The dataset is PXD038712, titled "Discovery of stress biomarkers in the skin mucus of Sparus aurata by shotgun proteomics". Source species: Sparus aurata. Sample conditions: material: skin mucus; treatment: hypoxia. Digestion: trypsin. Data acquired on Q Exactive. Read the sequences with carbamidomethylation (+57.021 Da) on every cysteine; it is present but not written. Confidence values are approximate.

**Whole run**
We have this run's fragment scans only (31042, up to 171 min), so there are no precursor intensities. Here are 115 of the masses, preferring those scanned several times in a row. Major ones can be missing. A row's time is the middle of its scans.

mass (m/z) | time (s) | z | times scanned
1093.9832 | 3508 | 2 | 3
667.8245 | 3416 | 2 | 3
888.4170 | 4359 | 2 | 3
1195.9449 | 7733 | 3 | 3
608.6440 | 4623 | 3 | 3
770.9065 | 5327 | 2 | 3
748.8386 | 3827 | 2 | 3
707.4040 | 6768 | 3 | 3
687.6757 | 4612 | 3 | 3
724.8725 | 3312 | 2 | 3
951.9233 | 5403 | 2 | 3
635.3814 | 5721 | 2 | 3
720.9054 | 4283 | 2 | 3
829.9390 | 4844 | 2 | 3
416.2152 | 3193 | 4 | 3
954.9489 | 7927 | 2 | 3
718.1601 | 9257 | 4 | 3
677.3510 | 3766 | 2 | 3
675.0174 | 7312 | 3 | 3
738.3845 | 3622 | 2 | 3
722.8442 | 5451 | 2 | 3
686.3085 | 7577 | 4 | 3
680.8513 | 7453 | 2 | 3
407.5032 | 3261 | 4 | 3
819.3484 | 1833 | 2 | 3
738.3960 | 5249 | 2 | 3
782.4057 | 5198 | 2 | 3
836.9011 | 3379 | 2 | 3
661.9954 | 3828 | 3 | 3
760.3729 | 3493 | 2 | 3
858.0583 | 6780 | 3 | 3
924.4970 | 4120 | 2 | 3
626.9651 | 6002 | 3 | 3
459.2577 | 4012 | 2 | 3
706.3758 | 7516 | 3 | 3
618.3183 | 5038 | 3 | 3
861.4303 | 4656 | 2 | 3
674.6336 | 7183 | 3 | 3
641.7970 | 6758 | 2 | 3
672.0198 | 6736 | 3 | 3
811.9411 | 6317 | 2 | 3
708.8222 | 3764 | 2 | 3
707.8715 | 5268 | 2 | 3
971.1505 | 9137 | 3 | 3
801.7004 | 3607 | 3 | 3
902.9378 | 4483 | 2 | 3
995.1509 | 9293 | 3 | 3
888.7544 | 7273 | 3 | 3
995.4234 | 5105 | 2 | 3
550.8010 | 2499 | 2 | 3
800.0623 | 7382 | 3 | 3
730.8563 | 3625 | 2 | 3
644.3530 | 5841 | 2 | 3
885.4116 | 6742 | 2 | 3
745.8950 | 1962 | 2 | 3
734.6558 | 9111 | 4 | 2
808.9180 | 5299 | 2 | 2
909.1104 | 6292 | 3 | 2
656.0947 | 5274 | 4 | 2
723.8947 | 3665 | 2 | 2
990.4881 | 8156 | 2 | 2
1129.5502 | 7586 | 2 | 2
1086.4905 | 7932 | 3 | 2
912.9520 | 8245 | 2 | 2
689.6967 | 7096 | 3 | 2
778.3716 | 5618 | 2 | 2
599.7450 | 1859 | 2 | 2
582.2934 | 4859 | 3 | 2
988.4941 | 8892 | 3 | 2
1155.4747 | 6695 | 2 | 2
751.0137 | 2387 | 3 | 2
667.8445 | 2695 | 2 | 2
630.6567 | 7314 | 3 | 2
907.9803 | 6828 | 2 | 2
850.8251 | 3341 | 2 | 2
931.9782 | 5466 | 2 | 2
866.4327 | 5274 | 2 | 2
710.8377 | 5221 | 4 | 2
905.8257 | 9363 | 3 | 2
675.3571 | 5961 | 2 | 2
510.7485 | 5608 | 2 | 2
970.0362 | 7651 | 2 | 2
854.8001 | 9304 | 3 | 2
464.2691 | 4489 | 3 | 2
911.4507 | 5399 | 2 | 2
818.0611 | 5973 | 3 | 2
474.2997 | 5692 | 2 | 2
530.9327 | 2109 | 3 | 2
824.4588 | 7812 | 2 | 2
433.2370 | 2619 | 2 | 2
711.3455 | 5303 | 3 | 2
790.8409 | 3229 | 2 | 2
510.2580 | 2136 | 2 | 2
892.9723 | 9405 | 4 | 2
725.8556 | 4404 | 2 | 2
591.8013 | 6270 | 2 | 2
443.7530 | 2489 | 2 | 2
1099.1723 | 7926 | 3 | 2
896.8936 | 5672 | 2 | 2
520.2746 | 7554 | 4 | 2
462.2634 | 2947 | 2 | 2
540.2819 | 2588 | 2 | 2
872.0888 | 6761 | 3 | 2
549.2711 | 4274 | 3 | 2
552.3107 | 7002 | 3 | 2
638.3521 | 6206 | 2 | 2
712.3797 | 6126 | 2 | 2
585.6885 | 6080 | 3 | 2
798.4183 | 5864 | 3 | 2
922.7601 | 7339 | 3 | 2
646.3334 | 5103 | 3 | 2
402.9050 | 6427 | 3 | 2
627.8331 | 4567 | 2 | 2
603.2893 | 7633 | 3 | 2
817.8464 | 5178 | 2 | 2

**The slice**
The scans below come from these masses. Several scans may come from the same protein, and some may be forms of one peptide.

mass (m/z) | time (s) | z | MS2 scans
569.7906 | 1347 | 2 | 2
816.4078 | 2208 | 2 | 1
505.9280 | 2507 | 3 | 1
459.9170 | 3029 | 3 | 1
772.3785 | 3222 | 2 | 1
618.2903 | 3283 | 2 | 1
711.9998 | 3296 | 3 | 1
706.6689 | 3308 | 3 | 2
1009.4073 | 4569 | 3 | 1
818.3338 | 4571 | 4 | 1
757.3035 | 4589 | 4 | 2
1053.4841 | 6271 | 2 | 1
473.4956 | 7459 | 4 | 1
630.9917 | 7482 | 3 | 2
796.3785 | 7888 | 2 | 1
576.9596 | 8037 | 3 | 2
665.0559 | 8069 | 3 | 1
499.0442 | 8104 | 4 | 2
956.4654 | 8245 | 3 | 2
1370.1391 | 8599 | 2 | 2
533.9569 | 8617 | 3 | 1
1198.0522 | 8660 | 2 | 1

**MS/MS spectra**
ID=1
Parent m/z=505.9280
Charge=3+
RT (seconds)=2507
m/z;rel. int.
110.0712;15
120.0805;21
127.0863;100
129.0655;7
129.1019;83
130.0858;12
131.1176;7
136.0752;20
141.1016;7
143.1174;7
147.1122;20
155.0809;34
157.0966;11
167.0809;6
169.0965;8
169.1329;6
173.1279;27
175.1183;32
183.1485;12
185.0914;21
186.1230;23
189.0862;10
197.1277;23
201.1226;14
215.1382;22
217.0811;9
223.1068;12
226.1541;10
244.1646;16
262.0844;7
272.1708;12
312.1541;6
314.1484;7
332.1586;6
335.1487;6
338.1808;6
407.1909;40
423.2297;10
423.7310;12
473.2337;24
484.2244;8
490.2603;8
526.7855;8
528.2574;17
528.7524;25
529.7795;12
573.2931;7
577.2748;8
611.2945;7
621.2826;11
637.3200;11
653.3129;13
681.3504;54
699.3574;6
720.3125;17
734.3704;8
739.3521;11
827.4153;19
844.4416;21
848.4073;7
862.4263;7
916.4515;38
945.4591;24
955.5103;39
Fragment matches: 175.1183 y1 | 490.2603 y4 | 720.3125 y6 | 848.4073 y7 | 945.4591 y8 | 473.2337 y8^2+ | 637.3200 y11^2+ | 528.2574 y9-H2O^2+ | 528.7524 y9-NH3^2+ | 312.1541 b3-H2O | 215.1382 a2
Peptide call: ELSLQPKDDTVDR (prob. 0.99)
From: a variant or close relative of Glycine--tRNA ligase (GARS1, A0A671WF47)

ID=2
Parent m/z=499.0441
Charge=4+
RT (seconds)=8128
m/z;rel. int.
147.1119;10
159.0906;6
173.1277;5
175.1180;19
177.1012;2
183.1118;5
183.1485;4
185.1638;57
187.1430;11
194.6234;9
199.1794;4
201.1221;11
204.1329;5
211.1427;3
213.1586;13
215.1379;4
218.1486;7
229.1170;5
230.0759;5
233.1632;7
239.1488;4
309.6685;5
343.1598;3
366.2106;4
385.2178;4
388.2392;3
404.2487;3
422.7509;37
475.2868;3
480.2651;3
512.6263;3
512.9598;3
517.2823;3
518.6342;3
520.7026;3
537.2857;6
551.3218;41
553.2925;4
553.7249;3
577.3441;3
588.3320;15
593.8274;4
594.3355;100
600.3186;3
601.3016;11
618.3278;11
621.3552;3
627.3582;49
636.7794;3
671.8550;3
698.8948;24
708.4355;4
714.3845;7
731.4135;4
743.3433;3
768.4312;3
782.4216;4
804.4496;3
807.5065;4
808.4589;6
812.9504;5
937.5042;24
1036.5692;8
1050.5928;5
Fragment matches: 175.1180 y1 | 388.2392 y3 | 194.6234 y3^2+ | 517.2823 y4 | 618.3278 y5 | 309.6685 y5^2+ | 731.4135 y6 | 366.2106 y6^2+ | 422.7509 y7^2+ | 480.2651 y8^2+ | 537.2857 y9^2+ | 593.8274 y10^2+ | 698.8948 y12^2+ | 551.3218 y14^3+ | 594.3355 y15^3+ | 627.3582 y16^3+ | 213.1586 b2 | 807.5065 b7 | 600.3186 y5-H2O | 601.3016 y5-NH3 | 714.3845 y6-NH3 | 768.4312 y13-NH3^2+ | 185.1638 a2 | 183.1485 internal-PL-CO | 187.1430 internal-LT-CO | 201.1221 internal-VE-CO | 211.1427 internal-PL | 215.1379 internal-LT | 229.1170 internal-VE | 230.0759 internal-ND | 343.1598 internal-IND | 385.2178 internal-EVR | 553.2925 internal-PLIND
Peptide call: LVEVRPLINDLLTEGRR (prob. 0.99)
From: Karyopherin (importin) beta 1 (KPNB1, A0A671W3J0)

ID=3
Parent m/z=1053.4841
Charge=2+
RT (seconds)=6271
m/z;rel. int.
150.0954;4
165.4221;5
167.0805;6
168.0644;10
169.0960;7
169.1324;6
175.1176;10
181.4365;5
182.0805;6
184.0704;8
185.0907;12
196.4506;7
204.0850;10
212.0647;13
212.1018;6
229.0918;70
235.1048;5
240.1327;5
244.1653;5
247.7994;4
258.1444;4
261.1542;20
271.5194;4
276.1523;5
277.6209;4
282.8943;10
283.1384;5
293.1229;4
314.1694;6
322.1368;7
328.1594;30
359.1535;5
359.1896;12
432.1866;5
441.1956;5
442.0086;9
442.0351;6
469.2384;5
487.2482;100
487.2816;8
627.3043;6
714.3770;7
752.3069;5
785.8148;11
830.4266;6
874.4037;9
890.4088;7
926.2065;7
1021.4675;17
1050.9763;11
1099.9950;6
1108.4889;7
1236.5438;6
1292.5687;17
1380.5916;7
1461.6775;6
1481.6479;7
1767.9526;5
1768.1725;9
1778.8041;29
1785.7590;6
Fragment matches: 261.1542 y3 | 487.2482 y5 | 714.3770 y8 | 874.4037 y9 | 1021.4675 y10 | 1380.5916 y13 | 1481.6479 y14 | 1778.8041 y17 | 229.0918 b2 | 328.1594 b3 | 469.2384 y5-H2O | 212.0647 b2-NH3 | 167.0805 internal-PS-H2O | 185.0907 internal-PS | 627.3043 internal-PSLTNN
Peptide call: NNVPSLTNNMFCAGVPEGGK (prob. 0.90)
From: Vitamin K-dependent protein C (LOC115567220, A0A671WK41)

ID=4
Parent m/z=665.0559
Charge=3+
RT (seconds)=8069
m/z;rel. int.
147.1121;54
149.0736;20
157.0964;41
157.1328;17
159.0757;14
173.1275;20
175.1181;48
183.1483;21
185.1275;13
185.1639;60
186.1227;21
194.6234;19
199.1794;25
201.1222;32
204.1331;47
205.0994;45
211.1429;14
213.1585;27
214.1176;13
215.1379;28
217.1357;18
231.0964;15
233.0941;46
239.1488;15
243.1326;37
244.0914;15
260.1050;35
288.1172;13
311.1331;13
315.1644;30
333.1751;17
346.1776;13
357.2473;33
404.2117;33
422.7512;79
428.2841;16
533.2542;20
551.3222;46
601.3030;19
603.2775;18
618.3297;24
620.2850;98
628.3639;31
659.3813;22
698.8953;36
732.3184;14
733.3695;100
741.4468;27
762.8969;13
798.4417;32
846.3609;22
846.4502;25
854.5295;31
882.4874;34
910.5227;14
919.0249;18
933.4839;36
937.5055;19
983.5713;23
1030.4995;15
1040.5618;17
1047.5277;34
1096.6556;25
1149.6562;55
Same neutral mass as scan 2, in a different charge state. Shared peaks include scan 2's b2, y1, y3^2+, y5, y7^2+, y12^2+ and y14^3+.
Fragment matches: 175.1181 y1 | 194.6234 y3^2+ | 618.3297 y5 | 422.7512 y7^2+ | 698.8953 y12^2+ | 551.3222 y14^3+ | 213.1585 b2 | 1149.6562 b10 | 601.3030 y5-NH3 | 882.4874 y15-NH3^2+ | 185.1639 a2 | 659.3813 precursor-NH3^3+ | 288.1172 internal-TEG
Peptide call: LVEVRPLINDLLTEGRR (prob. 0.90)
From: Karyopherin (importin) beta 1 (KPNB1, A0A671W3J0)
Likely co-fragmented peptide: MQTELENVNSLLSEAEGK/3 at m/z 664.66, with 147.1121 y1 | 204.1331 y2 | 260.1050 b2 | 333.1751 y3 | 404.2117 y4 | 533.2542 y5 | 603.2775 b5 | 620.2850 y6 | 732.3184 b6 | 733.3695 y7 | 846.3609 b7 | 846.4502 y8 | 933.4839 y9 | 1047.5277 y10

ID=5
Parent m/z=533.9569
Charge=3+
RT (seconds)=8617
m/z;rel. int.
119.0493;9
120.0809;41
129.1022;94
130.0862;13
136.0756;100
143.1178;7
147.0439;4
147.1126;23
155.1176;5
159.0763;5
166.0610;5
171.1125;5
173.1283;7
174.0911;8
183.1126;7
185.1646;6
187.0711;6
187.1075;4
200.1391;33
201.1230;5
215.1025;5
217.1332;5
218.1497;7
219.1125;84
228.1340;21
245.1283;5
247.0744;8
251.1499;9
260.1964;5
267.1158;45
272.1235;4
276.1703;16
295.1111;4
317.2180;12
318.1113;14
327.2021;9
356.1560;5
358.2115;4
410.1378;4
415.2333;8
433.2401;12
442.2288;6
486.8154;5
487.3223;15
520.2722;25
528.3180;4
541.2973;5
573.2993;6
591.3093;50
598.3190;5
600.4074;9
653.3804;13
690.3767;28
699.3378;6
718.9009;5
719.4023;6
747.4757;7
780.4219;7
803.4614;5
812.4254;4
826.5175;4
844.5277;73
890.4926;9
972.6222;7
Fragment matches: 147.1126 y1 | 260.1964 y2 | 317.2180 y3 | 487.3223 y5 | 600.4074 y6 | 747.4757 y7 | 844.5277 y8 | 972.6222 y9 | 486.8154 y9^2+ | 653.3804 y12^2+ | 718.9009 y13^2+ | 295.1111 b2 | 410.1378 b3 | 129.1022 y1-H2O | 130.0862 y1-NH3 | 267.1158 a2 | 228.1340 internal-GIG | 318.1113 internal-MDA | 358.2115 internal-PFL | 415.2333 internal-PFLG | 528.3180 internal-PFLGI | 120.0809 immonium F | 136.0756 immonium Y | 719.4023 y13^2+ 13C
Peptide call: YMDAFKPFLGIGLK (prob. 0.99)
From: Karyopherin (importin) beta 1 (KPNB1, A0A671W3J0)

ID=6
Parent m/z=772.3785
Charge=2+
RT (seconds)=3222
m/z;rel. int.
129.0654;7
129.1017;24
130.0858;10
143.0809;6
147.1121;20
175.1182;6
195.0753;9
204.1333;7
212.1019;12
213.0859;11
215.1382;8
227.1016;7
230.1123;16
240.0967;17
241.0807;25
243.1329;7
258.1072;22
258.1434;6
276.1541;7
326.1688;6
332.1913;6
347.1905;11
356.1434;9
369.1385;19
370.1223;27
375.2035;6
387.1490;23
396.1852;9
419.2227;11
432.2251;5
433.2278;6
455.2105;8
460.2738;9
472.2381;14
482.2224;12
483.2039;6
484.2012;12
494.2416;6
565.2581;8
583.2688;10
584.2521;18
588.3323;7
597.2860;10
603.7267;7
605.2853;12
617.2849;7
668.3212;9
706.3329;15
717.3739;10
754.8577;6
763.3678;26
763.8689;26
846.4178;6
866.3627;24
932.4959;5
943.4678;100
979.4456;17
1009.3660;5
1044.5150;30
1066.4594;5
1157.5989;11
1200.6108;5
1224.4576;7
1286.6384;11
Fragment matches: 147.1121 y1 | 276.1541 y2 | 347.1905 y3 | 460.2738 y4 | 588.3323 y5 | 717.3739 y6 | 846.4178 y7 | 943.4678 y8 | 472.2381 y8^2+ | 1044.5150 y9 | 1157.5989 y10 | 1286.6384 y11 | 258.1072 b2 | 387.1490 b3 | 129.1017 y1-H2O | 130.0858 y1-NH3 | 258.1434 y2-H2O | 240.0967 b2-H2O | 241.0807 b2-NH3 | 369.1385 b3-H2O | 370.1223 b3-NH3 | 482.2224 b4-H2O | 483.2039 b4-NH3 | 583.2688 b5-H2O | 584.2521 b5-NH3 | 1066.4594 b9-H2O | 230.1123 a2 | 763.3678 precursor-H2O^2+ | 215.1382 internal-LT | 227.1016 internal-PE | 243.1329 internal-EL | 356.1434 internal-PEE | 484.2012 internal-PEEQ | 597.2860 internal-PEEQL | 668.3212 internal-PEEQLA | 763.8689 precursor-H2O^2+ 13C
Peptide call: QEELTPEEQLAEK (prob. 0.99)
From: Eukaryotic translation initiation factor 3 subunit J (EIF3J, A0A671VB97)

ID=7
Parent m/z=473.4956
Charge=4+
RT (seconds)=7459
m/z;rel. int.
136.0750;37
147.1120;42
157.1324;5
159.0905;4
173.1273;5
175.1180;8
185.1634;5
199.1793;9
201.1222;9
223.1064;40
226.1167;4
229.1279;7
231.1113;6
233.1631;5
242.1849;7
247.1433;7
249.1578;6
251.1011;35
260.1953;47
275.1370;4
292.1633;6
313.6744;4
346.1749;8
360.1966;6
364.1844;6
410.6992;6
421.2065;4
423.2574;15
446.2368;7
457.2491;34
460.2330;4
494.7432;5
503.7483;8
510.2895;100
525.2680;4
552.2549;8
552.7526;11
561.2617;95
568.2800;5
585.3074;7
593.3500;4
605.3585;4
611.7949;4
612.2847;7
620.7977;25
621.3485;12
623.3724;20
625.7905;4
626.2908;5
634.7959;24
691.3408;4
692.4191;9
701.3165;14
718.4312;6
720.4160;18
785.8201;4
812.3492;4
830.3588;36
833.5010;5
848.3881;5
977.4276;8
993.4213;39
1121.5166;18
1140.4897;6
Fragment matches: 147.1120 y1 | 260.1953 y2 | 423.2574 y3 | 510.2895 y4 | 623.3724 y5 | 292.1633 b2 | 421.2065 b3 | 346.1749 b6^2+ | 410.6992 b7^2+ | 460.2330 b8^2+ | 503.7483 b9^2+ | 1121.5166 b10 | 561.2617 b10^2+ | 634.7959 b11^2+ | 242.1849 y2-H2O | 605.3585 y5-H2O | 275.1370 b2-NH3 | 494.7432 b9-H2O^2+ | 552.2549 b10-H2O^2+ | 552.7526 b10-NH3^2+ | 625.7905 b11-H2O^2+ | 173.1273 internal-IS-CO | 201.1222 internal-IS | 223.1064 internal-SY-CO | 251.1011 internal-SY | 364.1844 internal-ISY | 136.0750 immonium Y | 626.2908 b11-H2O^2+ 13C
Peptide call: KYEGGREVSDFISYLK (prob. 0.99)
From: Protein disulfide-isomerase (PDIA3, A0A671XUZ4)

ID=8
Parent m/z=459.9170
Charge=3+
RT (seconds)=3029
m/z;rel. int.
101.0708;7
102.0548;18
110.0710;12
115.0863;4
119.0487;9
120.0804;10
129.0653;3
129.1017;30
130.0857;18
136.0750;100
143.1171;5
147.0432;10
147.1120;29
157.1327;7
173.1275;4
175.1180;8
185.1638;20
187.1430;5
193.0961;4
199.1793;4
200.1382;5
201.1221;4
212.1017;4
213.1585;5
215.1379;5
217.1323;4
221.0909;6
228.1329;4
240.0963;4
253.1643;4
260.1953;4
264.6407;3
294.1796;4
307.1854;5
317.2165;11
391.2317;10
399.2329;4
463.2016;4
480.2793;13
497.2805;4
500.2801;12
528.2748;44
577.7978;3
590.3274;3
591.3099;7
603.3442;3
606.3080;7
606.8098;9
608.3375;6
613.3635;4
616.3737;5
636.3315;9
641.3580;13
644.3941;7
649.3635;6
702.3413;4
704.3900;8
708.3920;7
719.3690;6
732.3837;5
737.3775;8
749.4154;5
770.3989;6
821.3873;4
Fragment matches: 147.1120 y1 | 260.1953 y2 | 317.2165 y3 | 480.2793 y4 | 608.3375 y5 | 737.3775 y6 | 399.2329 b3 | 528.2748 b4 | 264.6407 b4^2+ | 641.3580 b5 | 770.3989 b6 | 129.1017 y1-H2O | 130.0857 y1-NH3 | 591.3099 y5-NH3 | 719.3690 y6-H2O | 253.1643 b2-NH3 | 500.2801 a4 | 613.3635 a5 | 193.0961 internal-YG-CO | 221.0909 internal-YG | 101.0708 immonium Q | 102.0548 immonium E | 136.0750 immonium Y
Peptide call: IREEIEQYGIK (prob. 0.99)
From: Septin-type G domain-containing protein (septin4b, A0A671WZY4)

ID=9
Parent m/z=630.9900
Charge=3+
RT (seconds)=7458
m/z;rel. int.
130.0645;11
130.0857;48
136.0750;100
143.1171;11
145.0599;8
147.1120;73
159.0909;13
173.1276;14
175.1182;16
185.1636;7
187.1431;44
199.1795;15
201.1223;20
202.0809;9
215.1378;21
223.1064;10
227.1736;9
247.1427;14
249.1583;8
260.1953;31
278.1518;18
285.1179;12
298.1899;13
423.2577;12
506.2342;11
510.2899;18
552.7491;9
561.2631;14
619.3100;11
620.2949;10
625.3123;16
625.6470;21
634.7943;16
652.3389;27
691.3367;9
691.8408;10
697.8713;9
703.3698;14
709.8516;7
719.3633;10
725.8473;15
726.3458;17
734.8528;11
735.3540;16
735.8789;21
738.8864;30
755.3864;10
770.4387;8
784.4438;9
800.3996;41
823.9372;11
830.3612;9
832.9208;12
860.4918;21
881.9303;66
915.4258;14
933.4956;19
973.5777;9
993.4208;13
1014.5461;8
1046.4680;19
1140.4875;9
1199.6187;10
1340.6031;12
Same neutral mass as scan 7, in a different charge state and at about the same time. Recurring here: that scan's b10^2+, b11^2+, y1, y2, y3 and y4.
Fragment matches: 147.1120 y1 | 260.1953 y2 | 423.2577 y3 | 510.2899 y4 | 770.4387 y6 | 735.8789 y13^2+ | 800.3996 y14^2+ | 881.9303 y15^2+ | 561.2631 b10^2+ | 634.7943 b11^2+ | 691.3367 b12^2+ | 734.8528 b13^2+ | 130.0857 y1-NH3 | 552.7491 b10-NH3^2+ | 725.8473 b13-H2O^2+ | 726.3458 b13-NH3^2+ | 625.3123 precursor-NH3^3+ | 173.1276 internal-IS-CO | 201.1223 internal-IS | 136.0750 immonium Y | 625.6470 precursor-NH3^3+ 13C | 691.8408 b12^2+ 13C | 735.3540 b13^2+ 13C
Peptide call: KYEGGREVSDFISYLK (prob. 0.99)
From: Protein disulfide-isomerase (PDIA3, A0A671XUZ4)

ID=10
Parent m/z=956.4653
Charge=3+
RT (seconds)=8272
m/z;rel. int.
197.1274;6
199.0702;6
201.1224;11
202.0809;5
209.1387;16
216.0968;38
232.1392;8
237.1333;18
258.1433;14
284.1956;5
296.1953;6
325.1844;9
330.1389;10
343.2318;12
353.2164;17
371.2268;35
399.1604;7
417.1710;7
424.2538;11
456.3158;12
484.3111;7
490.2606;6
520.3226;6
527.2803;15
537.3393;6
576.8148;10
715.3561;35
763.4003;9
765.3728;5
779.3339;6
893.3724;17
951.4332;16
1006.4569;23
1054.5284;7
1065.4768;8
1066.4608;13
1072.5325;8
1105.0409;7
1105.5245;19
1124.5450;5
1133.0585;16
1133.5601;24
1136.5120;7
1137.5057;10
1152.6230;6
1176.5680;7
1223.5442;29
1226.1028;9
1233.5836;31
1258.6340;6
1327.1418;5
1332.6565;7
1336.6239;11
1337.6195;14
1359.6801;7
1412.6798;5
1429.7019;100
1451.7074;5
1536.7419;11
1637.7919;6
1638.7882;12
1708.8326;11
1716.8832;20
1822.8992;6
Fragment matches: 765.3728 y6 | 951.4332 y8 | 1065.4768 y9 | 1136.5120 y10 | 1223.5442 y11 | 1336.6239 y12 | 1536.7419 y14 | 1637.7919 y15 | 1708.8326 y16 | 1133.0585 y22^2+ | 1226.1028 y23^2+ | 216.0968 b2 | 330.1389 b3 | 417.1710 b4 | 1124.5450 y22-NH3^2+ | 199.0702 b2-NH3 | 399.1604 b4-H2O | 1133.5601 y22^2+ 13C | 1137.5057 y10 13C | 1337.6195 y12 13C | 1638.7882 y15 13C
Peptide call: SQNSWGTGDLLATSLISANGEEMAMRK (prob. 0.90)
From: Lamin A (LMNA, A0A671W445)

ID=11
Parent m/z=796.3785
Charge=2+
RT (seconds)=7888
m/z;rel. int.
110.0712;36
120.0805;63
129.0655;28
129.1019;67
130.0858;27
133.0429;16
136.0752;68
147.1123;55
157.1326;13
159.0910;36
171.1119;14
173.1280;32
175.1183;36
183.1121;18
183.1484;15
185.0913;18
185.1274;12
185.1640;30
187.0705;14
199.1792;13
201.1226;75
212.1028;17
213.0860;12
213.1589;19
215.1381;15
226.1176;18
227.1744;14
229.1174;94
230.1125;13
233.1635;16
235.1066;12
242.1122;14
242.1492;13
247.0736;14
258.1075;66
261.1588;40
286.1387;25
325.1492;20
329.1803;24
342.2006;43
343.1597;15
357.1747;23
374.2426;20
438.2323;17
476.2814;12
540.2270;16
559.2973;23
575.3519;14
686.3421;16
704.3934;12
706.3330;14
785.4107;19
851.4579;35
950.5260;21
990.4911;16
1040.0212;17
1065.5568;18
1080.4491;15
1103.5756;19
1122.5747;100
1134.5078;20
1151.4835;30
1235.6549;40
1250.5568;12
Fragment matches: 147.1123 y1 | 540.2270 y4 | 1080.4491 y8 | 1151.4835 y9 | 1250.5568 y10 | 229.1174 b2 | 342.2006 b3 | 129.1019 y1-H2O | 130.0858 y1-NH3 | 201.1226 a2 | 136.0752 immonium Y
Peptide call: DLLVAYYDVDYDK (prob. 0.99)
From: Protein disulfide-isomerase (PDIA3, A0A671XUZ4)
Likely co-fragmented peptide: AGEVLGDVFEVSTIR/2 at m/z 796.42, with 129.0655 b2 | 175.1183 y1 | 258.1075 b3 | 357.1747 b4 | 476.2814 y4 | 575.3519 y5 | 704.3934 y6 | 851.4579 y7 | 950.5260 y8 | 1065.5568 y9 | 1122.5747 y10 | 1235.6549 y11

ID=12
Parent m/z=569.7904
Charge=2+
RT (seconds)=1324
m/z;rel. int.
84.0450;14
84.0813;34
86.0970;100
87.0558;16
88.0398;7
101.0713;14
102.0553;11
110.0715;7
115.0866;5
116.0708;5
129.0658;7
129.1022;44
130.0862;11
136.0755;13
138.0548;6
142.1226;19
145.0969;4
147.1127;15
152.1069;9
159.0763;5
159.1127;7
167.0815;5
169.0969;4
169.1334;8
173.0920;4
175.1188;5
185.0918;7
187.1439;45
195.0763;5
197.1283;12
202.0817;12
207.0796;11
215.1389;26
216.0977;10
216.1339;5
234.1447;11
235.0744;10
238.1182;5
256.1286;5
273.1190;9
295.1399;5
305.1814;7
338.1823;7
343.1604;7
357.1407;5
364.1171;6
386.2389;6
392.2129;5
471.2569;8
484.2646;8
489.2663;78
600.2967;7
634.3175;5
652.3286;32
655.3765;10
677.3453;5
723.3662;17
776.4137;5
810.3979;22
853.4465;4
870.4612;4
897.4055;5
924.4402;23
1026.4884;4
Fragment matches: 147.1127 y1 | 234.1447 y2 | 305.1814 y3 | 392.2129 y4 | 489.2663 y5 | 652.3286 y6 | 723.3662 y7 | 810.3979 y8 | 924.4402 y9 | 215.1389 b2 | 129.1022 y1-H2O | 130.0862 y1-NH3 | 216.1339 y2-H2O | 471.2569 y5-H2O | 634.3175 y6-H2O | 197.1283 b2-H2O | 187.1439 a2 | 159.0763 internal-SA | 167.0815 internal-PS-H2O | 185.0918 internal-PS | 202.0817 internal-NS | 216.0977 internal-TN | 238.1182 internal-PSA-H2O | 256.1286 internal-PSA | 273.1190 internal-NSA | 343.1604 internal-PSAS | 84.0813 immonium K-NH3 | 86.0970 immonium L/I | 87.0558 immonium N | 136.0755 immonium Y
Peptide call: LTNSAYPSASK (prob. 0.99)
From: Tyrosine--tRNA ligase (YARS1, A0A671U9T9)

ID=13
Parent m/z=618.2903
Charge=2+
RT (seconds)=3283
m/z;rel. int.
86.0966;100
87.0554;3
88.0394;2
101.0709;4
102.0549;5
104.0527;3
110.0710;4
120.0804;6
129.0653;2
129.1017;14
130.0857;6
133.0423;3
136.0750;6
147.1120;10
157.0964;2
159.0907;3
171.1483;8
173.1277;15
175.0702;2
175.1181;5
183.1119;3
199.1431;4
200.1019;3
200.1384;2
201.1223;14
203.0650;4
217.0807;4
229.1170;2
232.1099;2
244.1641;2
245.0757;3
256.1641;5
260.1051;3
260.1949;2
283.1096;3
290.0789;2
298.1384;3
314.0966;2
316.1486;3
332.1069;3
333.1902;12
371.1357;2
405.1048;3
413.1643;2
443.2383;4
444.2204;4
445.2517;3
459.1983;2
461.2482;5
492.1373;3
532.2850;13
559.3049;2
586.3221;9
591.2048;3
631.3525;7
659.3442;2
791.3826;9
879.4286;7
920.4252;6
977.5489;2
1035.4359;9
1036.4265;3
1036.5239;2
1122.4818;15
Fragment matches: 147.1120 y1 | 333.1902 y2 | 461.2482 y3 | 532.2850 y4 | 631.3525 y5 | 791.3826 y6 | 920.4252 y7 | 1122.4818 y9 | 201.1223 b2 | 316.1486 b3 | 129.1017 y1-H2O | 130.0857 y1-NH3 | 443.2383 y3-H2O | 444.2204 y3-NH3 | 183.1119 b2-H2O | 298.1384 b3-H2O | 173.1277 a2 | 175.0702 internal-SD-CO | 200.1019 internal-AQ | 203.0650 internal-SD | 217.0807 internal-DE-CO | 232.1099 internal-CV-CO | 245.0757 internal-DE | 260.1051 internal-CV | 290.0789 internal-EC | 314.0966 internal-SDE-H2O | 332.1069 internal-SDE | 405.1048 internal-DEC | 459.1983 internal-CVAQ | 492.1373 internal-SDEC | 86.0966 immonium L/I | 88.0394 immonium D | 101.0709 immonium Q | 102.0549 immonium E | 133.0423 immonium C(cam) | 159.0907 immonium W
Peptide call: ISDECVAQWK (prob. 0.99)
From: Tyrosine--tRNA ligase (YARS1, A0A671U9T9)

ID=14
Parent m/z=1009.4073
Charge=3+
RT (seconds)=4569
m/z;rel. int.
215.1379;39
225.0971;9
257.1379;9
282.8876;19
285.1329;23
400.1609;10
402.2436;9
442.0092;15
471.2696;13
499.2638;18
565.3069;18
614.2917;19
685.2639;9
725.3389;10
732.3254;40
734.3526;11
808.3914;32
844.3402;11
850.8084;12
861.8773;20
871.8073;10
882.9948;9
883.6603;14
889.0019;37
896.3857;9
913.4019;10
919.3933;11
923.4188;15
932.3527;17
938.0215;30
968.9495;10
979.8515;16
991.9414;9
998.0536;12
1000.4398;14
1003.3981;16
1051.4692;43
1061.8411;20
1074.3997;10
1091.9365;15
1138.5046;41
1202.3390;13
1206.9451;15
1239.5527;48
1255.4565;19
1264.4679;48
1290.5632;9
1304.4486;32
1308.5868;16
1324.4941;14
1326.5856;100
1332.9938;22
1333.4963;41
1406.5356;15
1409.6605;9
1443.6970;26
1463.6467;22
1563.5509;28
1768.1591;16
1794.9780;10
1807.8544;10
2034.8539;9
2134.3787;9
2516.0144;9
Fragment matches: 402.2436 y3 | 565.3069 y4 | 808.3914 y6 | 923.4188 y7 | 1051.4692 y9 | 1138.5046 y10 | 1239.5527 y11 | 1326.5856 y12 | 1463.6467 y13 | 732.3254 y13^2+ | 861.8773 y16^2+ | 919.3933 y17^2+ | 1091.9365 y20^2+ | 1206.9451 y22^2+ | 1264.4679 y23^2+ | 1332.9938 y24^2+ | 889.0019 y24^3+ | 1406.5356 y25^2+ | 938.0215 y25^3+ | 215.1379 b2 | 499.2638 b4 | 614.2917 b5 | 844.3402 b7 | 1074.3997 b9 | 1304.4486 b11 | 1563.5509 b14 | 850.8084 b15^2+ | 1308.5868 y12-H2O | 1255.4565 y23-H2O^2+ | 1324.4941 y24-NH3^2+ | 471.2696 a4 | 1003.3981 precursor-H2O^3+ | 225.0971 internal-HS | 257.1379 internal-FH-CO | 285.1329 internal-FH | 400.1609 internal-FHD | 1333.4963 y24^2+ 13C
Peptide call: TLFHDDDDDDDMGAHSTSGADNEYNLR (prob. 0.99)
From: Lamin A (LMNA, A0A671W445)

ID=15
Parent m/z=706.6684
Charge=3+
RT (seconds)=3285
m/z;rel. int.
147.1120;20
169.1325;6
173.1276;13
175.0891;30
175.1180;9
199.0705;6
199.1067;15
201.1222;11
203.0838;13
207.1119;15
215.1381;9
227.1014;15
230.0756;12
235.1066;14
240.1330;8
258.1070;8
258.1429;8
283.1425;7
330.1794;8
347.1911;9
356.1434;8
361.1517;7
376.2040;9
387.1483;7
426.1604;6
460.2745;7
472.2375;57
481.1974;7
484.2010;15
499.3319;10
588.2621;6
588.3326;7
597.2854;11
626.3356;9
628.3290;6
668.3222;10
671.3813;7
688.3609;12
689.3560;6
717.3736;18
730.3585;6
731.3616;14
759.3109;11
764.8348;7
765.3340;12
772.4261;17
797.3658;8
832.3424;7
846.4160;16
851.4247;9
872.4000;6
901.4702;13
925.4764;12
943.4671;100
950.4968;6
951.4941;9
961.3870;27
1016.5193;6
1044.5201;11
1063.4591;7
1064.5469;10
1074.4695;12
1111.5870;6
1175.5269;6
Compared with scan 6, this peptide measures about 574.24 Da heavier. Recurring here: scan 6's y3, y4, y5, y6, y7, y8, y8^2+ and y9. Shifted by that mass: scan 6's b2 to 832.3424 (b7 here), b3 to 961.3870 (b8 here).
Fragment matches: 147.1120 y1 | 347.1911 y3 | 460.2745 y4 | 588.3326 y5 | 717.3736 y6 | 846.4160 y7 | 943.4671 y8 | 472.2375 y8^2+ | 1044.5201 y9 | 203.0838 b2 | 832.3424 b7 | 961.3870 b8 | 481.1974 b8^2+ | 1074.4695 b9 | 1175.5269 b10 | 588.2621 b10^2+ | 258.1429 y2-H2O | 175.0891 a2 | 199.1067 internal-TP | 215.1381 internal-LT | 227.1014 internal-PE | 258.1070 internal-QE | 356.1434 internal-PEE | 387.1483 internal-QEE | 484.2010 internal-PEEQ | 597.2854 internal-PEEQL | 668.3222 internal-PEEQLA
Peptide call: AMDEKQEELTPEEQLAEK (prob. 0.99)
From: Eukaryotic translation initiation factor 3 subunit J (EIF3J, A0A671VB97)

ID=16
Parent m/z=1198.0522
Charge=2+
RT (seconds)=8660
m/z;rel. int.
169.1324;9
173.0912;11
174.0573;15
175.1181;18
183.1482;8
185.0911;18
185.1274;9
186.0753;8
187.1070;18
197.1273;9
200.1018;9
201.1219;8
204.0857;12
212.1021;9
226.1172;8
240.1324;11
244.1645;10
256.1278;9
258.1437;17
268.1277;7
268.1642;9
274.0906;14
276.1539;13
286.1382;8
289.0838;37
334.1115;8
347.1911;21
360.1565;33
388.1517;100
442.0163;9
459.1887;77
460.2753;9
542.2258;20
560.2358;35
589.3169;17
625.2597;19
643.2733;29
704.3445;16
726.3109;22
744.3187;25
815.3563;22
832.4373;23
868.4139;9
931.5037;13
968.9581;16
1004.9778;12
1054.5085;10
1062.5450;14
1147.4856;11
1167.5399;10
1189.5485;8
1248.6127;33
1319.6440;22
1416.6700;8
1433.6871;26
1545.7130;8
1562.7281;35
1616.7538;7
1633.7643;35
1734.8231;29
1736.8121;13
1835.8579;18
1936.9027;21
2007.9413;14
Fragment matches: 276.1539 y2 | 347.1911 y3 | 460.2753 y4 | 589.3169 y5 | 704.3445 y6 | 832.4373 y7 | 931.5037 y8 | 1062.5450 y9 | 1248.6127 y11 | 1319.6440 y12 | 1433.6871 y13 | 1562.7281 y14 | 1633.7643 y15 | 1734.8231 y16 | 1835.8579 y17 | 1936.9027 y18 | 968.9581 y18^2+ | 2007.9413 y19 | 174.0573 b1 | 289.0838 b2 | 388.1517 b3 | 459.1887 b4 | 560.2358 b5 | 1147.4856 b11 | 258.1437 y2-H2O | 1416.6700 y13-NH3 | 1545.7130 y14-NH3 | 542.2258 b5-H2O | 643.2733 b6-H2O | 744.3187 b7-H2O | 815.3563 b8-H2O | 360.1565 a3 | 173.0912 internal-AT | 185.1274 internal-LA | 286.1382 internal-DVA
Peptide call: [Acetyl]-MDVATTTAENAGEMVKDELAEK (prob. 0.99)
From: DNA replication licensing factor MCM6 (MCM6, A0A671TUN1)

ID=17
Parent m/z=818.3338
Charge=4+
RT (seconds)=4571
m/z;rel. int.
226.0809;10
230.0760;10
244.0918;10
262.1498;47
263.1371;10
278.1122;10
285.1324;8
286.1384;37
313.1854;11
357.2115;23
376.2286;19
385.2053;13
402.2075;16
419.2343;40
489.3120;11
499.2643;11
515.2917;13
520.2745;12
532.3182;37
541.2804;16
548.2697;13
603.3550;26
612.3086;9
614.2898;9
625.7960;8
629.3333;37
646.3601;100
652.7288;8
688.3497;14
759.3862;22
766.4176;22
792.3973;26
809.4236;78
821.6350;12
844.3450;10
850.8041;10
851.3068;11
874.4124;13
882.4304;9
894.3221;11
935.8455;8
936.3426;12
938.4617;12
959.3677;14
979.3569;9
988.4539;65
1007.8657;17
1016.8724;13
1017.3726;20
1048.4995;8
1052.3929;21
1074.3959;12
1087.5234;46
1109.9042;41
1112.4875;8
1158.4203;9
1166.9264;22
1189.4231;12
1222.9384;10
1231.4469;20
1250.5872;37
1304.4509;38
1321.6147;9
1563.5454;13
Compared with scan 14, this peptide measures about 244.11 Da heavier. The peaks in common include scan 14's b4, b5, b7, b9, b11, b14 and b15^2+. Shifted by that mass: scan 14's y3 to 646.3601 (y5 here), y4 to 809.4236 (y6 here).
Fragment matches: 262.1498 y2 | 419.2343 y3 | 532.3182 y4 | 646.3601 y5 | 809.4236 y6 | 938.4617 y7 | 499.2643 b4 | 614.2898 b5 | 844.3450 b7 | 959.3677 b8 | 1074.3959 b9 | 1189.4231 b10 | 1304.4509 b11 | 652.7288 b11^2+ | 1563.5454 b14 | 850.8041 b15^2+ | 894.3221 b16^2+ | 1016.8724 b19^2+ | 1052.3929 b20^2+ | 1109.9042 b21^2+ | 1166.9264 b22^2+ | 1231.4469 b23^2+ | 402.2075 y3-NH3 | 515.2917 y4-NH3 | 629.3333 y5-NH3 | 792.3973 y6-NH3 | 935.8455 b17-H2O^2+ | 979.3569 b18-H2O^2+ | 1007.8657 b19-H2O^2+ | 1158.4203 b22-NH3^2+ | 1222.9384 b23-NH3^2+ | 226.0809 internal-NE-H2O | 230.0760 internal-DN | 244.0918 internal-NE | 278.1122 internal-YN | 285.1324 internal-FH | 851.3068 b15^2+ 13C | 936.3426 b17-H2O^2+ 13C | 1017.3726 b19^2+ 13C
Peptide call: TLFHDDDDDDDMGAHSTSGADNEYNLR[Deamidated]SR (prob. 0.90)
From: Lamin A (LMNA, A0A671W445)

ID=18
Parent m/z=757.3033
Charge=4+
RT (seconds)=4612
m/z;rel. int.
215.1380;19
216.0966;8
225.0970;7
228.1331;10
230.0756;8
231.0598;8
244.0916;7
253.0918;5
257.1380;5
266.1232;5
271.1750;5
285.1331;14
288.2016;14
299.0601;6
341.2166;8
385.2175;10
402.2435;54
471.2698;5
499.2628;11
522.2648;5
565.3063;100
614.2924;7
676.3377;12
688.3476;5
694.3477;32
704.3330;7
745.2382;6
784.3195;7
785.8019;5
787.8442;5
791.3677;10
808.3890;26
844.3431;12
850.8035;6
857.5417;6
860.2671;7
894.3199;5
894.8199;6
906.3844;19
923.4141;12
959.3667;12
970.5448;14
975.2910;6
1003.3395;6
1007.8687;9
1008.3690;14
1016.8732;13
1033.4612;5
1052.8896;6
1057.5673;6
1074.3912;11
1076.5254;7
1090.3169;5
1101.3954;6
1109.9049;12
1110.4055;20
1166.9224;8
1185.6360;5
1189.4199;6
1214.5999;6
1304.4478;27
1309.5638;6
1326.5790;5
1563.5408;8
The same neutral mass as scan 14, in a different charge state. Recurring here: scan 14's b11, b14, b15^2+, y3, y4, y6, y7 and y12.
Fragment matches: 288.2016 y2 | 402.2435 y3 | 565.3063 y4 | 694.3477 y5 | 808.3890 y6 | 923.4141 y7 | 1326.5790 y12 | 215.1380 b2 | 499.2628 b4 | 614.2924 b5 | 844.3431 b7 | 959.3667 b8 | 1074.3912 b9 | 1189.4199 b10 | 1304.4478 b11 | 1563.5408 b14 | 850.8035 b15^2+ | 894.3199 b16^2+ | 1016.8732 b19^2+ | 1109.9049 b21^2+ | 1166.9224 b22^2+ | 271.1750 y2-NH3 | 385.2175 y3-NH3 | 676.3377 y5-H2O | 791.3677 y6-NH3 | 906.3844 y7-NH3 | 1033.4612 y9-H2O | 1309.5638 y12-NH3 | 787.8442 y15-NH3^2+ | 1007.8687 b19-H2O^2+ | 471.2698 a4 | 216.0966 internal-SGA | 225.0970 internal-HS | 228.1331 internal-NL | 230.0756 internal-DN | 231.0598 internal-DD | 244.0916 internal-NE | 253.0918 internal-HD | 257.1380 internal-FH-CO | 266.1232 internal-GAH | 285.1331 internal-FH | 894.8199 b16^2+ 13C | 1008.3690 b19-H2O^2+ 13C | 1110.4055 b21^2+ 13C
Peptide call: TLFHDDDDDDDMGAHSTSGADNEYNLR (prob. 0.99)
From: Lamin A (LMNA, A0A671W445)

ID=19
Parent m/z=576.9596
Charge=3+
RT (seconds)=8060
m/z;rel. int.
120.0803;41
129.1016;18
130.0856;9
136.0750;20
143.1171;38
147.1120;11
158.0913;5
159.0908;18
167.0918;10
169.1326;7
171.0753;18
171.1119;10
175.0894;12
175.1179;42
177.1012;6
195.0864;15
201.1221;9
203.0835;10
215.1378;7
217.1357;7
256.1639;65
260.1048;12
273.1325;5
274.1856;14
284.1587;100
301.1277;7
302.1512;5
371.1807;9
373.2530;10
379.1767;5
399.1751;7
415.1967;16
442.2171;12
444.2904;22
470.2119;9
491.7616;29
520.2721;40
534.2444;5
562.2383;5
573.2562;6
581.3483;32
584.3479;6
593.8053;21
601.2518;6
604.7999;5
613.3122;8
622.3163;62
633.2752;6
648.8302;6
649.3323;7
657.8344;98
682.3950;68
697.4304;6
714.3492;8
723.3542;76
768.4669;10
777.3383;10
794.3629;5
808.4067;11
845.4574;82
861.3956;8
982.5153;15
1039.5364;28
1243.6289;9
Fragment matches: 175.1179 y1 | 274.1856 y2 | 373.2530 y3 | 444.2904 y4 | 581.3483 y5 | 682.3950 y6 | 845.4574 y7 | 982.5153 y8 | 491.7616 y8^2+ | 1039.5364 y9 | 520.2721 y9^2+ | 593.8053 y10^2+ | 1243.6289 y11 | 622.3163 y11^2+ | 657.8344 y12^2+ | 723.3542 y13^2+ | 808.4067 y15^2+ | 171.0753 b2 | 284.1587 b3 | 415.1967 b4 | 158.0913 y1-NH3 | 613.3122 y11-H2O^2+ | 648.8302 y12-H2O^2+ | 714.3492 y13-H2O^2+ | 256.1639 a3 | 143.1171 internal-GL-CO | 167.0918 internal-GH-CO | 171.1119 internal-GL | 175.0894 internal-MA-CO | 195.0864 internal-GH | 203.0835 internal-MA | 260.1048 internal-MAG | 273.1325 internal-HY-CO | 301.1277 internal-HY | 302.1512 internal-GLM | 399.1751 internal-GFGH | 120.0803 immonium F | 136.0750 immonium Y | 649.3323 y12-H2O^2+ 13C
Peptide call: [Acetyl]-AGLMAGFGHYTHAVVR (prob. 0.99)
From: Dimethylarginine dimethylaminohydrolase 1 (DDAH1, A0A671Y2H0)

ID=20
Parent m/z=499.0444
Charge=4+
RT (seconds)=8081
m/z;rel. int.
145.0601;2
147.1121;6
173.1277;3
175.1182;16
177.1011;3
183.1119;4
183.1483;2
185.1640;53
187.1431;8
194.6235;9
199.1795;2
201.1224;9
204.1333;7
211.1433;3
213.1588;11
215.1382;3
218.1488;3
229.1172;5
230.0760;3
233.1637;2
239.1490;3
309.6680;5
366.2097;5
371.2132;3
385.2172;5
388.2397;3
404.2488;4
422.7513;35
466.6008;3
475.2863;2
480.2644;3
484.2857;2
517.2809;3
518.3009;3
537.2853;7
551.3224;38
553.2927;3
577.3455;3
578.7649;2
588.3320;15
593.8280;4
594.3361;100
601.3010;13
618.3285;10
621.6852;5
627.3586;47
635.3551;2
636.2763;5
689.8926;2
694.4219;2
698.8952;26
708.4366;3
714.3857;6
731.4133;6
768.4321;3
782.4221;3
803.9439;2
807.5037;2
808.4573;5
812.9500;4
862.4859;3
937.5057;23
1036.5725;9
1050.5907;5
The same precursor as scan 2. Shared peaks include that scan's y7^2+, y8^2+, y9^2+, y10^2+, y12^2+, y14^3+, y15^3+ and y16^3+.
Fragment matches: 175.1182 y1 | 388.2397 y3 | 194.6235 y3^2+ | 517.2809 y4 | 618.3285 y5 | 309.6680 y5^2+ | 731.4133 y6 | 366.2097 y6^2+ | 422.7513 y7^2+ | 480.2644 y8^2+ | 537.2853 y9^2+ | 593.8280 y10^2+ | 698.8952 y12^2+ | 518.3009 y13^3+ | 551.3224 y14^3+ | 594.3361 y15^3+ | 627.3586 y16^3+ | 213.1588 b2 | 694.4219 b6 | 807.5037 b7 | 371.2132 y3-NH3 | 601.3010 y5-NH3 | 714.3857 y6-NH3 | 689.8926 y12-H2O^2+ | 768.4321 y13-NH3^2+ | 185.1640 a2 | 183.1483 internal-PL-CO | 187.1431 internal-LT-CO | 201.1224 internal-VE-CO | 211.1433 internal-PL | 215.1382 internal-LT | 229.1172 internal-VE | 230.0760 internal-ND | 385.2172 internal-EVR | 484.2857 internal-VEVR | 553.2927 internal-PLIND
Peptide call: LVEVRPLINDLLTEGRR (prob. 0.99)
From: Karyopherin (importin) beta 1 (KPNB1, A0A671W3J0)

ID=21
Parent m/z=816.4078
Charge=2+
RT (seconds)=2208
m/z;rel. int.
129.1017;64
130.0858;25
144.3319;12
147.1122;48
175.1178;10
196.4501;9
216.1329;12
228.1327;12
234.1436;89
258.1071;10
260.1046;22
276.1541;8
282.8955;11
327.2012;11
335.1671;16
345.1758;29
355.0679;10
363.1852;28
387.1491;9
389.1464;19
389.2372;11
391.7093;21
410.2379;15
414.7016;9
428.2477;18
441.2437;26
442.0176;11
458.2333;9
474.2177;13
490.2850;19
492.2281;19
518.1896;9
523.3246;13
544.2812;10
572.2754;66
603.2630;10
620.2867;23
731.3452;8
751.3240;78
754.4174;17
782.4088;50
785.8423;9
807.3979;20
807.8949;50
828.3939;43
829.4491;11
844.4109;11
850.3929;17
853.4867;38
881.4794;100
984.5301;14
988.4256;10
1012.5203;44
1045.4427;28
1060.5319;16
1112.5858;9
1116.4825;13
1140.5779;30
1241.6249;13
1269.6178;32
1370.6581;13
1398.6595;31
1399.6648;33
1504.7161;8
Fragment matches: 147.1122 y1 | 234.1436 y2 | 363.1852 y3 | 492.2281 y4 | 620.2867 y5 | 751.3240 y6 | 850.3929 y7 | 1060.5319 y9 | 458.2333 b4 | 572.2754 b5 | 782.4088 b7 | 391.7093 b7^2+ | 881.4794 b8 | 441.2437 b8^2+ | 1012.5203 b9 | 1140.5779 b10 | 1269.6178 b11 | 1398.6595 b12 | 129.1017 y1-H2O | 130.0858 y1-NH3 | 216.1329 y2-H2O | 345.1758 y3-H2O | 474.2177 y4-H2O | 603.2630 y5-NH3 | 544.2812 a5 | 754.4174 a7 | 853.4867 a8 | 984.5301 a9 | 1112.5858 a10 | 1241.6249 a11 | 1370.6581 a12 | 807.3979 precursor-H2O^2+ | 807.8949 precursor-NH3^2+ | 258.1071 internal-QE | 260.1046 internal-MQ | 387.1491 internal-QEE | 389.1464 internal-MQE | 518.1896 internal-MQEE | 1399.6648 b12 13C
Peptide call: REATNPLVMQEESK (prob. 0.99)
From: Protein disulfide-isomerase (PDIA3, A0A671XUZ4)

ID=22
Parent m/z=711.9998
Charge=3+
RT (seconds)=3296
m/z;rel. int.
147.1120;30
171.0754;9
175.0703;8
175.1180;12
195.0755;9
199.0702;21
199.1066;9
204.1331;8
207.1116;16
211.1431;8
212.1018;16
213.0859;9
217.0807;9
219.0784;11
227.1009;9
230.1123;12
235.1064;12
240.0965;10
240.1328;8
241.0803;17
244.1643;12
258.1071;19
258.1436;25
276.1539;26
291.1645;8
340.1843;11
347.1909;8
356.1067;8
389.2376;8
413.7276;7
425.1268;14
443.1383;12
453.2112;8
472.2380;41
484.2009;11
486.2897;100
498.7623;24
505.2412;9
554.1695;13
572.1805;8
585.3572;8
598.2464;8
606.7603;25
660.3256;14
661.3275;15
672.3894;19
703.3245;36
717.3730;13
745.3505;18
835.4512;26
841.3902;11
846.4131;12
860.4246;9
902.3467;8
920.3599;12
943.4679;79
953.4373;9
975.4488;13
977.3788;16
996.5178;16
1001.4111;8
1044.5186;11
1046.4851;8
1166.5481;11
Compared with scan 15, the neutral mass is about 15.99 Da heavier. The peaks in common include that scan's y1, y3, y6, y7, y8, y8^2+ and y9. Shifted by that mass: that scan's b2 to 219.0784, b8 to 977.3788.
Fragment matches: 147.1120 y1 | 276.1539 y2 | 347.1909 y3 | 717.3730 y6 | 846.4131 y7 | 943.4679 y8 | 472.2380 y8^2+ | 1044.5186 y9 | 219.0784 b2 | 977.3788 b8 | 258.1436 y2-H2O | 484.2009 internal-PEEQ
Peptide call: AM[Oxidation]DEKQEELTPEEQLAEK (prob. 0.99)
From: Eukaryotic translation initiation factor 3 subunit J (EIF3J, A0A671VB97)

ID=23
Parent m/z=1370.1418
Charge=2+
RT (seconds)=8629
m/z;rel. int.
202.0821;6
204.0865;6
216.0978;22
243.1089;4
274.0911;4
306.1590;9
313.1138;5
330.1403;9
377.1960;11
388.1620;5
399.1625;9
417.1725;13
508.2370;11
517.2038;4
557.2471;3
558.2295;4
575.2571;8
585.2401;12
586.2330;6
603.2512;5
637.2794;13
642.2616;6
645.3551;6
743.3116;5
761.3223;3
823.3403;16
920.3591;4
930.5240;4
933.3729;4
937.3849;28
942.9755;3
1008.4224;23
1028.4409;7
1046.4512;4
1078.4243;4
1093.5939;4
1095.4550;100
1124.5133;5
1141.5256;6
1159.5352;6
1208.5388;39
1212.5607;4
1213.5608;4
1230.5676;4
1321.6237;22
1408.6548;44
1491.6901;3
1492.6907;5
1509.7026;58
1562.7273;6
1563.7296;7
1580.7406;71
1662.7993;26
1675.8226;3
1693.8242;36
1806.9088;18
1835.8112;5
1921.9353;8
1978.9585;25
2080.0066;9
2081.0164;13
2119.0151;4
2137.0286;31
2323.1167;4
Compared with scan 10, this peptide measures about 128.11 Da lighter. The peaks in common include that scan's b2, b3 and b4. Shifted by that mass: scan 10's y6 to 637.2794 (y5 here), y8 to 823.3403 (y7 here), y9 to 937.3849 (y8 here), y10 to 1008.4224 (y9 here), y11 to 1095.4550 (y10 here).
Fragment matches: 306.1590 y2 | 377.1960 y3 | 508.2370 y4 | 637.2794 y5 | 823.3403 y7 | 937.3849 y8 | 1008.4224 y9 | 1095.4550 y10 | 1208.5388 y11 | 1321.6237 y12 | 1408.6548 y13 | 1509.7026 y14 | 1580.7406 y15 | 1693.8242 y16 | 1806.9088 y17 | 1921.9353 y18 | 1978.9585 y19 | 2080.0066 y20 | 2137.0286 y21 | 2323.1167 y22 | 216.0978 b2 | 330.1403 b3 | 417.1725 b4 | 603.2512 b5 | 761.3223 b7 | 933.3729 b9 | 1046.4512 b10 | 1159.5352 b11 | 1230.5676 b12 | 920.3591 y8-NH3 | 1078.4243 y10-NH3 | 1491.6901 y14-H2O | 1562.7273 y15-H2O | 1675.8226 y16-H2O | 2119.0151 y21-H2O | 313.1138 b3-NH3 | 399.1625 b4-H2O | 585.2401 b5-H2O | 642.2616 b6-H2O | 743.3116 b7-H2O | 1028.4409 b10-H2O | 1141.5256 b11-H2O | 1212.5607 b12-H2O | 575.2571 a5 | 202.0821 internal-NS | 243.1089 internal-QN | 388.1620 internal-NSW | 1213.5608 b12-H2O 13C | 1492.6907 y14-H2O 13C | 1563.7296 y15-H2O 13C | 2081.0164 y20 13C
Peptide call: SQNSWGTGDLLATSLISANGEEMAMR (prob. 0.99)
From: Lamin A (LMNA, A0A671W445)

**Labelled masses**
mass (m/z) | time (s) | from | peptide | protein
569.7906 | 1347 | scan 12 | LTNSAYPSASK | YARS1
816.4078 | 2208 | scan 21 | REATNPLVMQEESK | PDIA3
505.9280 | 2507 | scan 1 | ELSLQPKDDTVDR | a variant or close relative of GARS1
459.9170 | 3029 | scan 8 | IREEIEQYGIK | septin4b
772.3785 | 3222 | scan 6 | QEELTPEEQLAEK | EIF3J
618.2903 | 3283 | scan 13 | ISDECVAQWK | YARS1
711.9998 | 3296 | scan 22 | AM[Oxidation]DEKQEELTPEEQLAEK | EIF3J
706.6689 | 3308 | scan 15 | AMDEKQEELTPEEQLAEK | EIF3J
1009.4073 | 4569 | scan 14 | TLFHDDDDDDDMGAHSTSGADNEYNLR | LMNA
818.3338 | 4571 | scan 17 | TLFHDDDDDDDMGAHSTSGADNEYNLR[Deamidated]SR | LMNA
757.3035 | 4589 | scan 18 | TLFHDDDDDDDMGAHSTSGADNEYNLR | LMNA
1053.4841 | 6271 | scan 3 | NNVPSLTNNMFCAGVPEGGK | Vitamin K-dependent protein C (A0A671WK41)
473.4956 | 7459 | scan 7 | KYEGGREVSDFISYLK | PDIA3
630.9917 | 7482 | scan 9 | KYEGGREVSDFISYLK | PDIA3
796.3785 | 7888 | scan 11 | DLLVAYYDVDYDK | PDIA3
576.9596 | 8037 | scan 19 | [Acetyl]-AGLMAGFGHYTHAVVR | DDAH1
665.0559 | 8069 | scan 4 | LVEVRPLINDLLTEGRR | KPNB1
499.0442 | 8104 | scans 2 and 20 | LVEVRPLINDLLTEGRR | KPNB1
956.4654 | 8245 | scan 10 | SQNSWGTGDLLATSLISANGEEMAMRK | LMNA
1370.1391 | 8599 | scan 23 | SQNSWGTGDLLATSLISANGEEMAMR | LMNA
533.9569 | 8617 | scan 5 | YMDAFKPFLGIGLK | KPNB1
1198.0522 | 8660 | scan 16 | [Acetyl]-MDVATTTAENAGEMVKDELAEK | MCM6

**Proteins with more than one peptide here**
- Scans 2, 4, 5 and 20: 2 peptides of Karyopherin (importin) beta 1 (KPNB1, A0A671W3J0). These scans cover residues 646-659 and 836-852 of its 876 residues.
- Scans 6, 15 and 22: 2 peptides of Eukaryotic translation initiation factor 3 subunit J (EIF3J, A0A671VB97). These scans cover residues 186-203 of its 346 residues.
- Scans 7, 9, 11 and 21: 3 peptides of Protein disulfide-isomerase (PDIA3, A0A671XUZ4). These scans cover residues 252-264 and 459-488 of its 504 residues.
- Scans 10, 14, 17, 18 and 23: 4 peptides of Lamin A (LMNA, A0A671W445). These scans cover residues 542-568 and 572-600 of its 651 residues.
- Scans 12 and 13: 2 peptides of Tyrosine--tRNA ligase (YARS1, A0A671U9T9). These scans cover residues 336-346 and 502-511 of its 533 residues.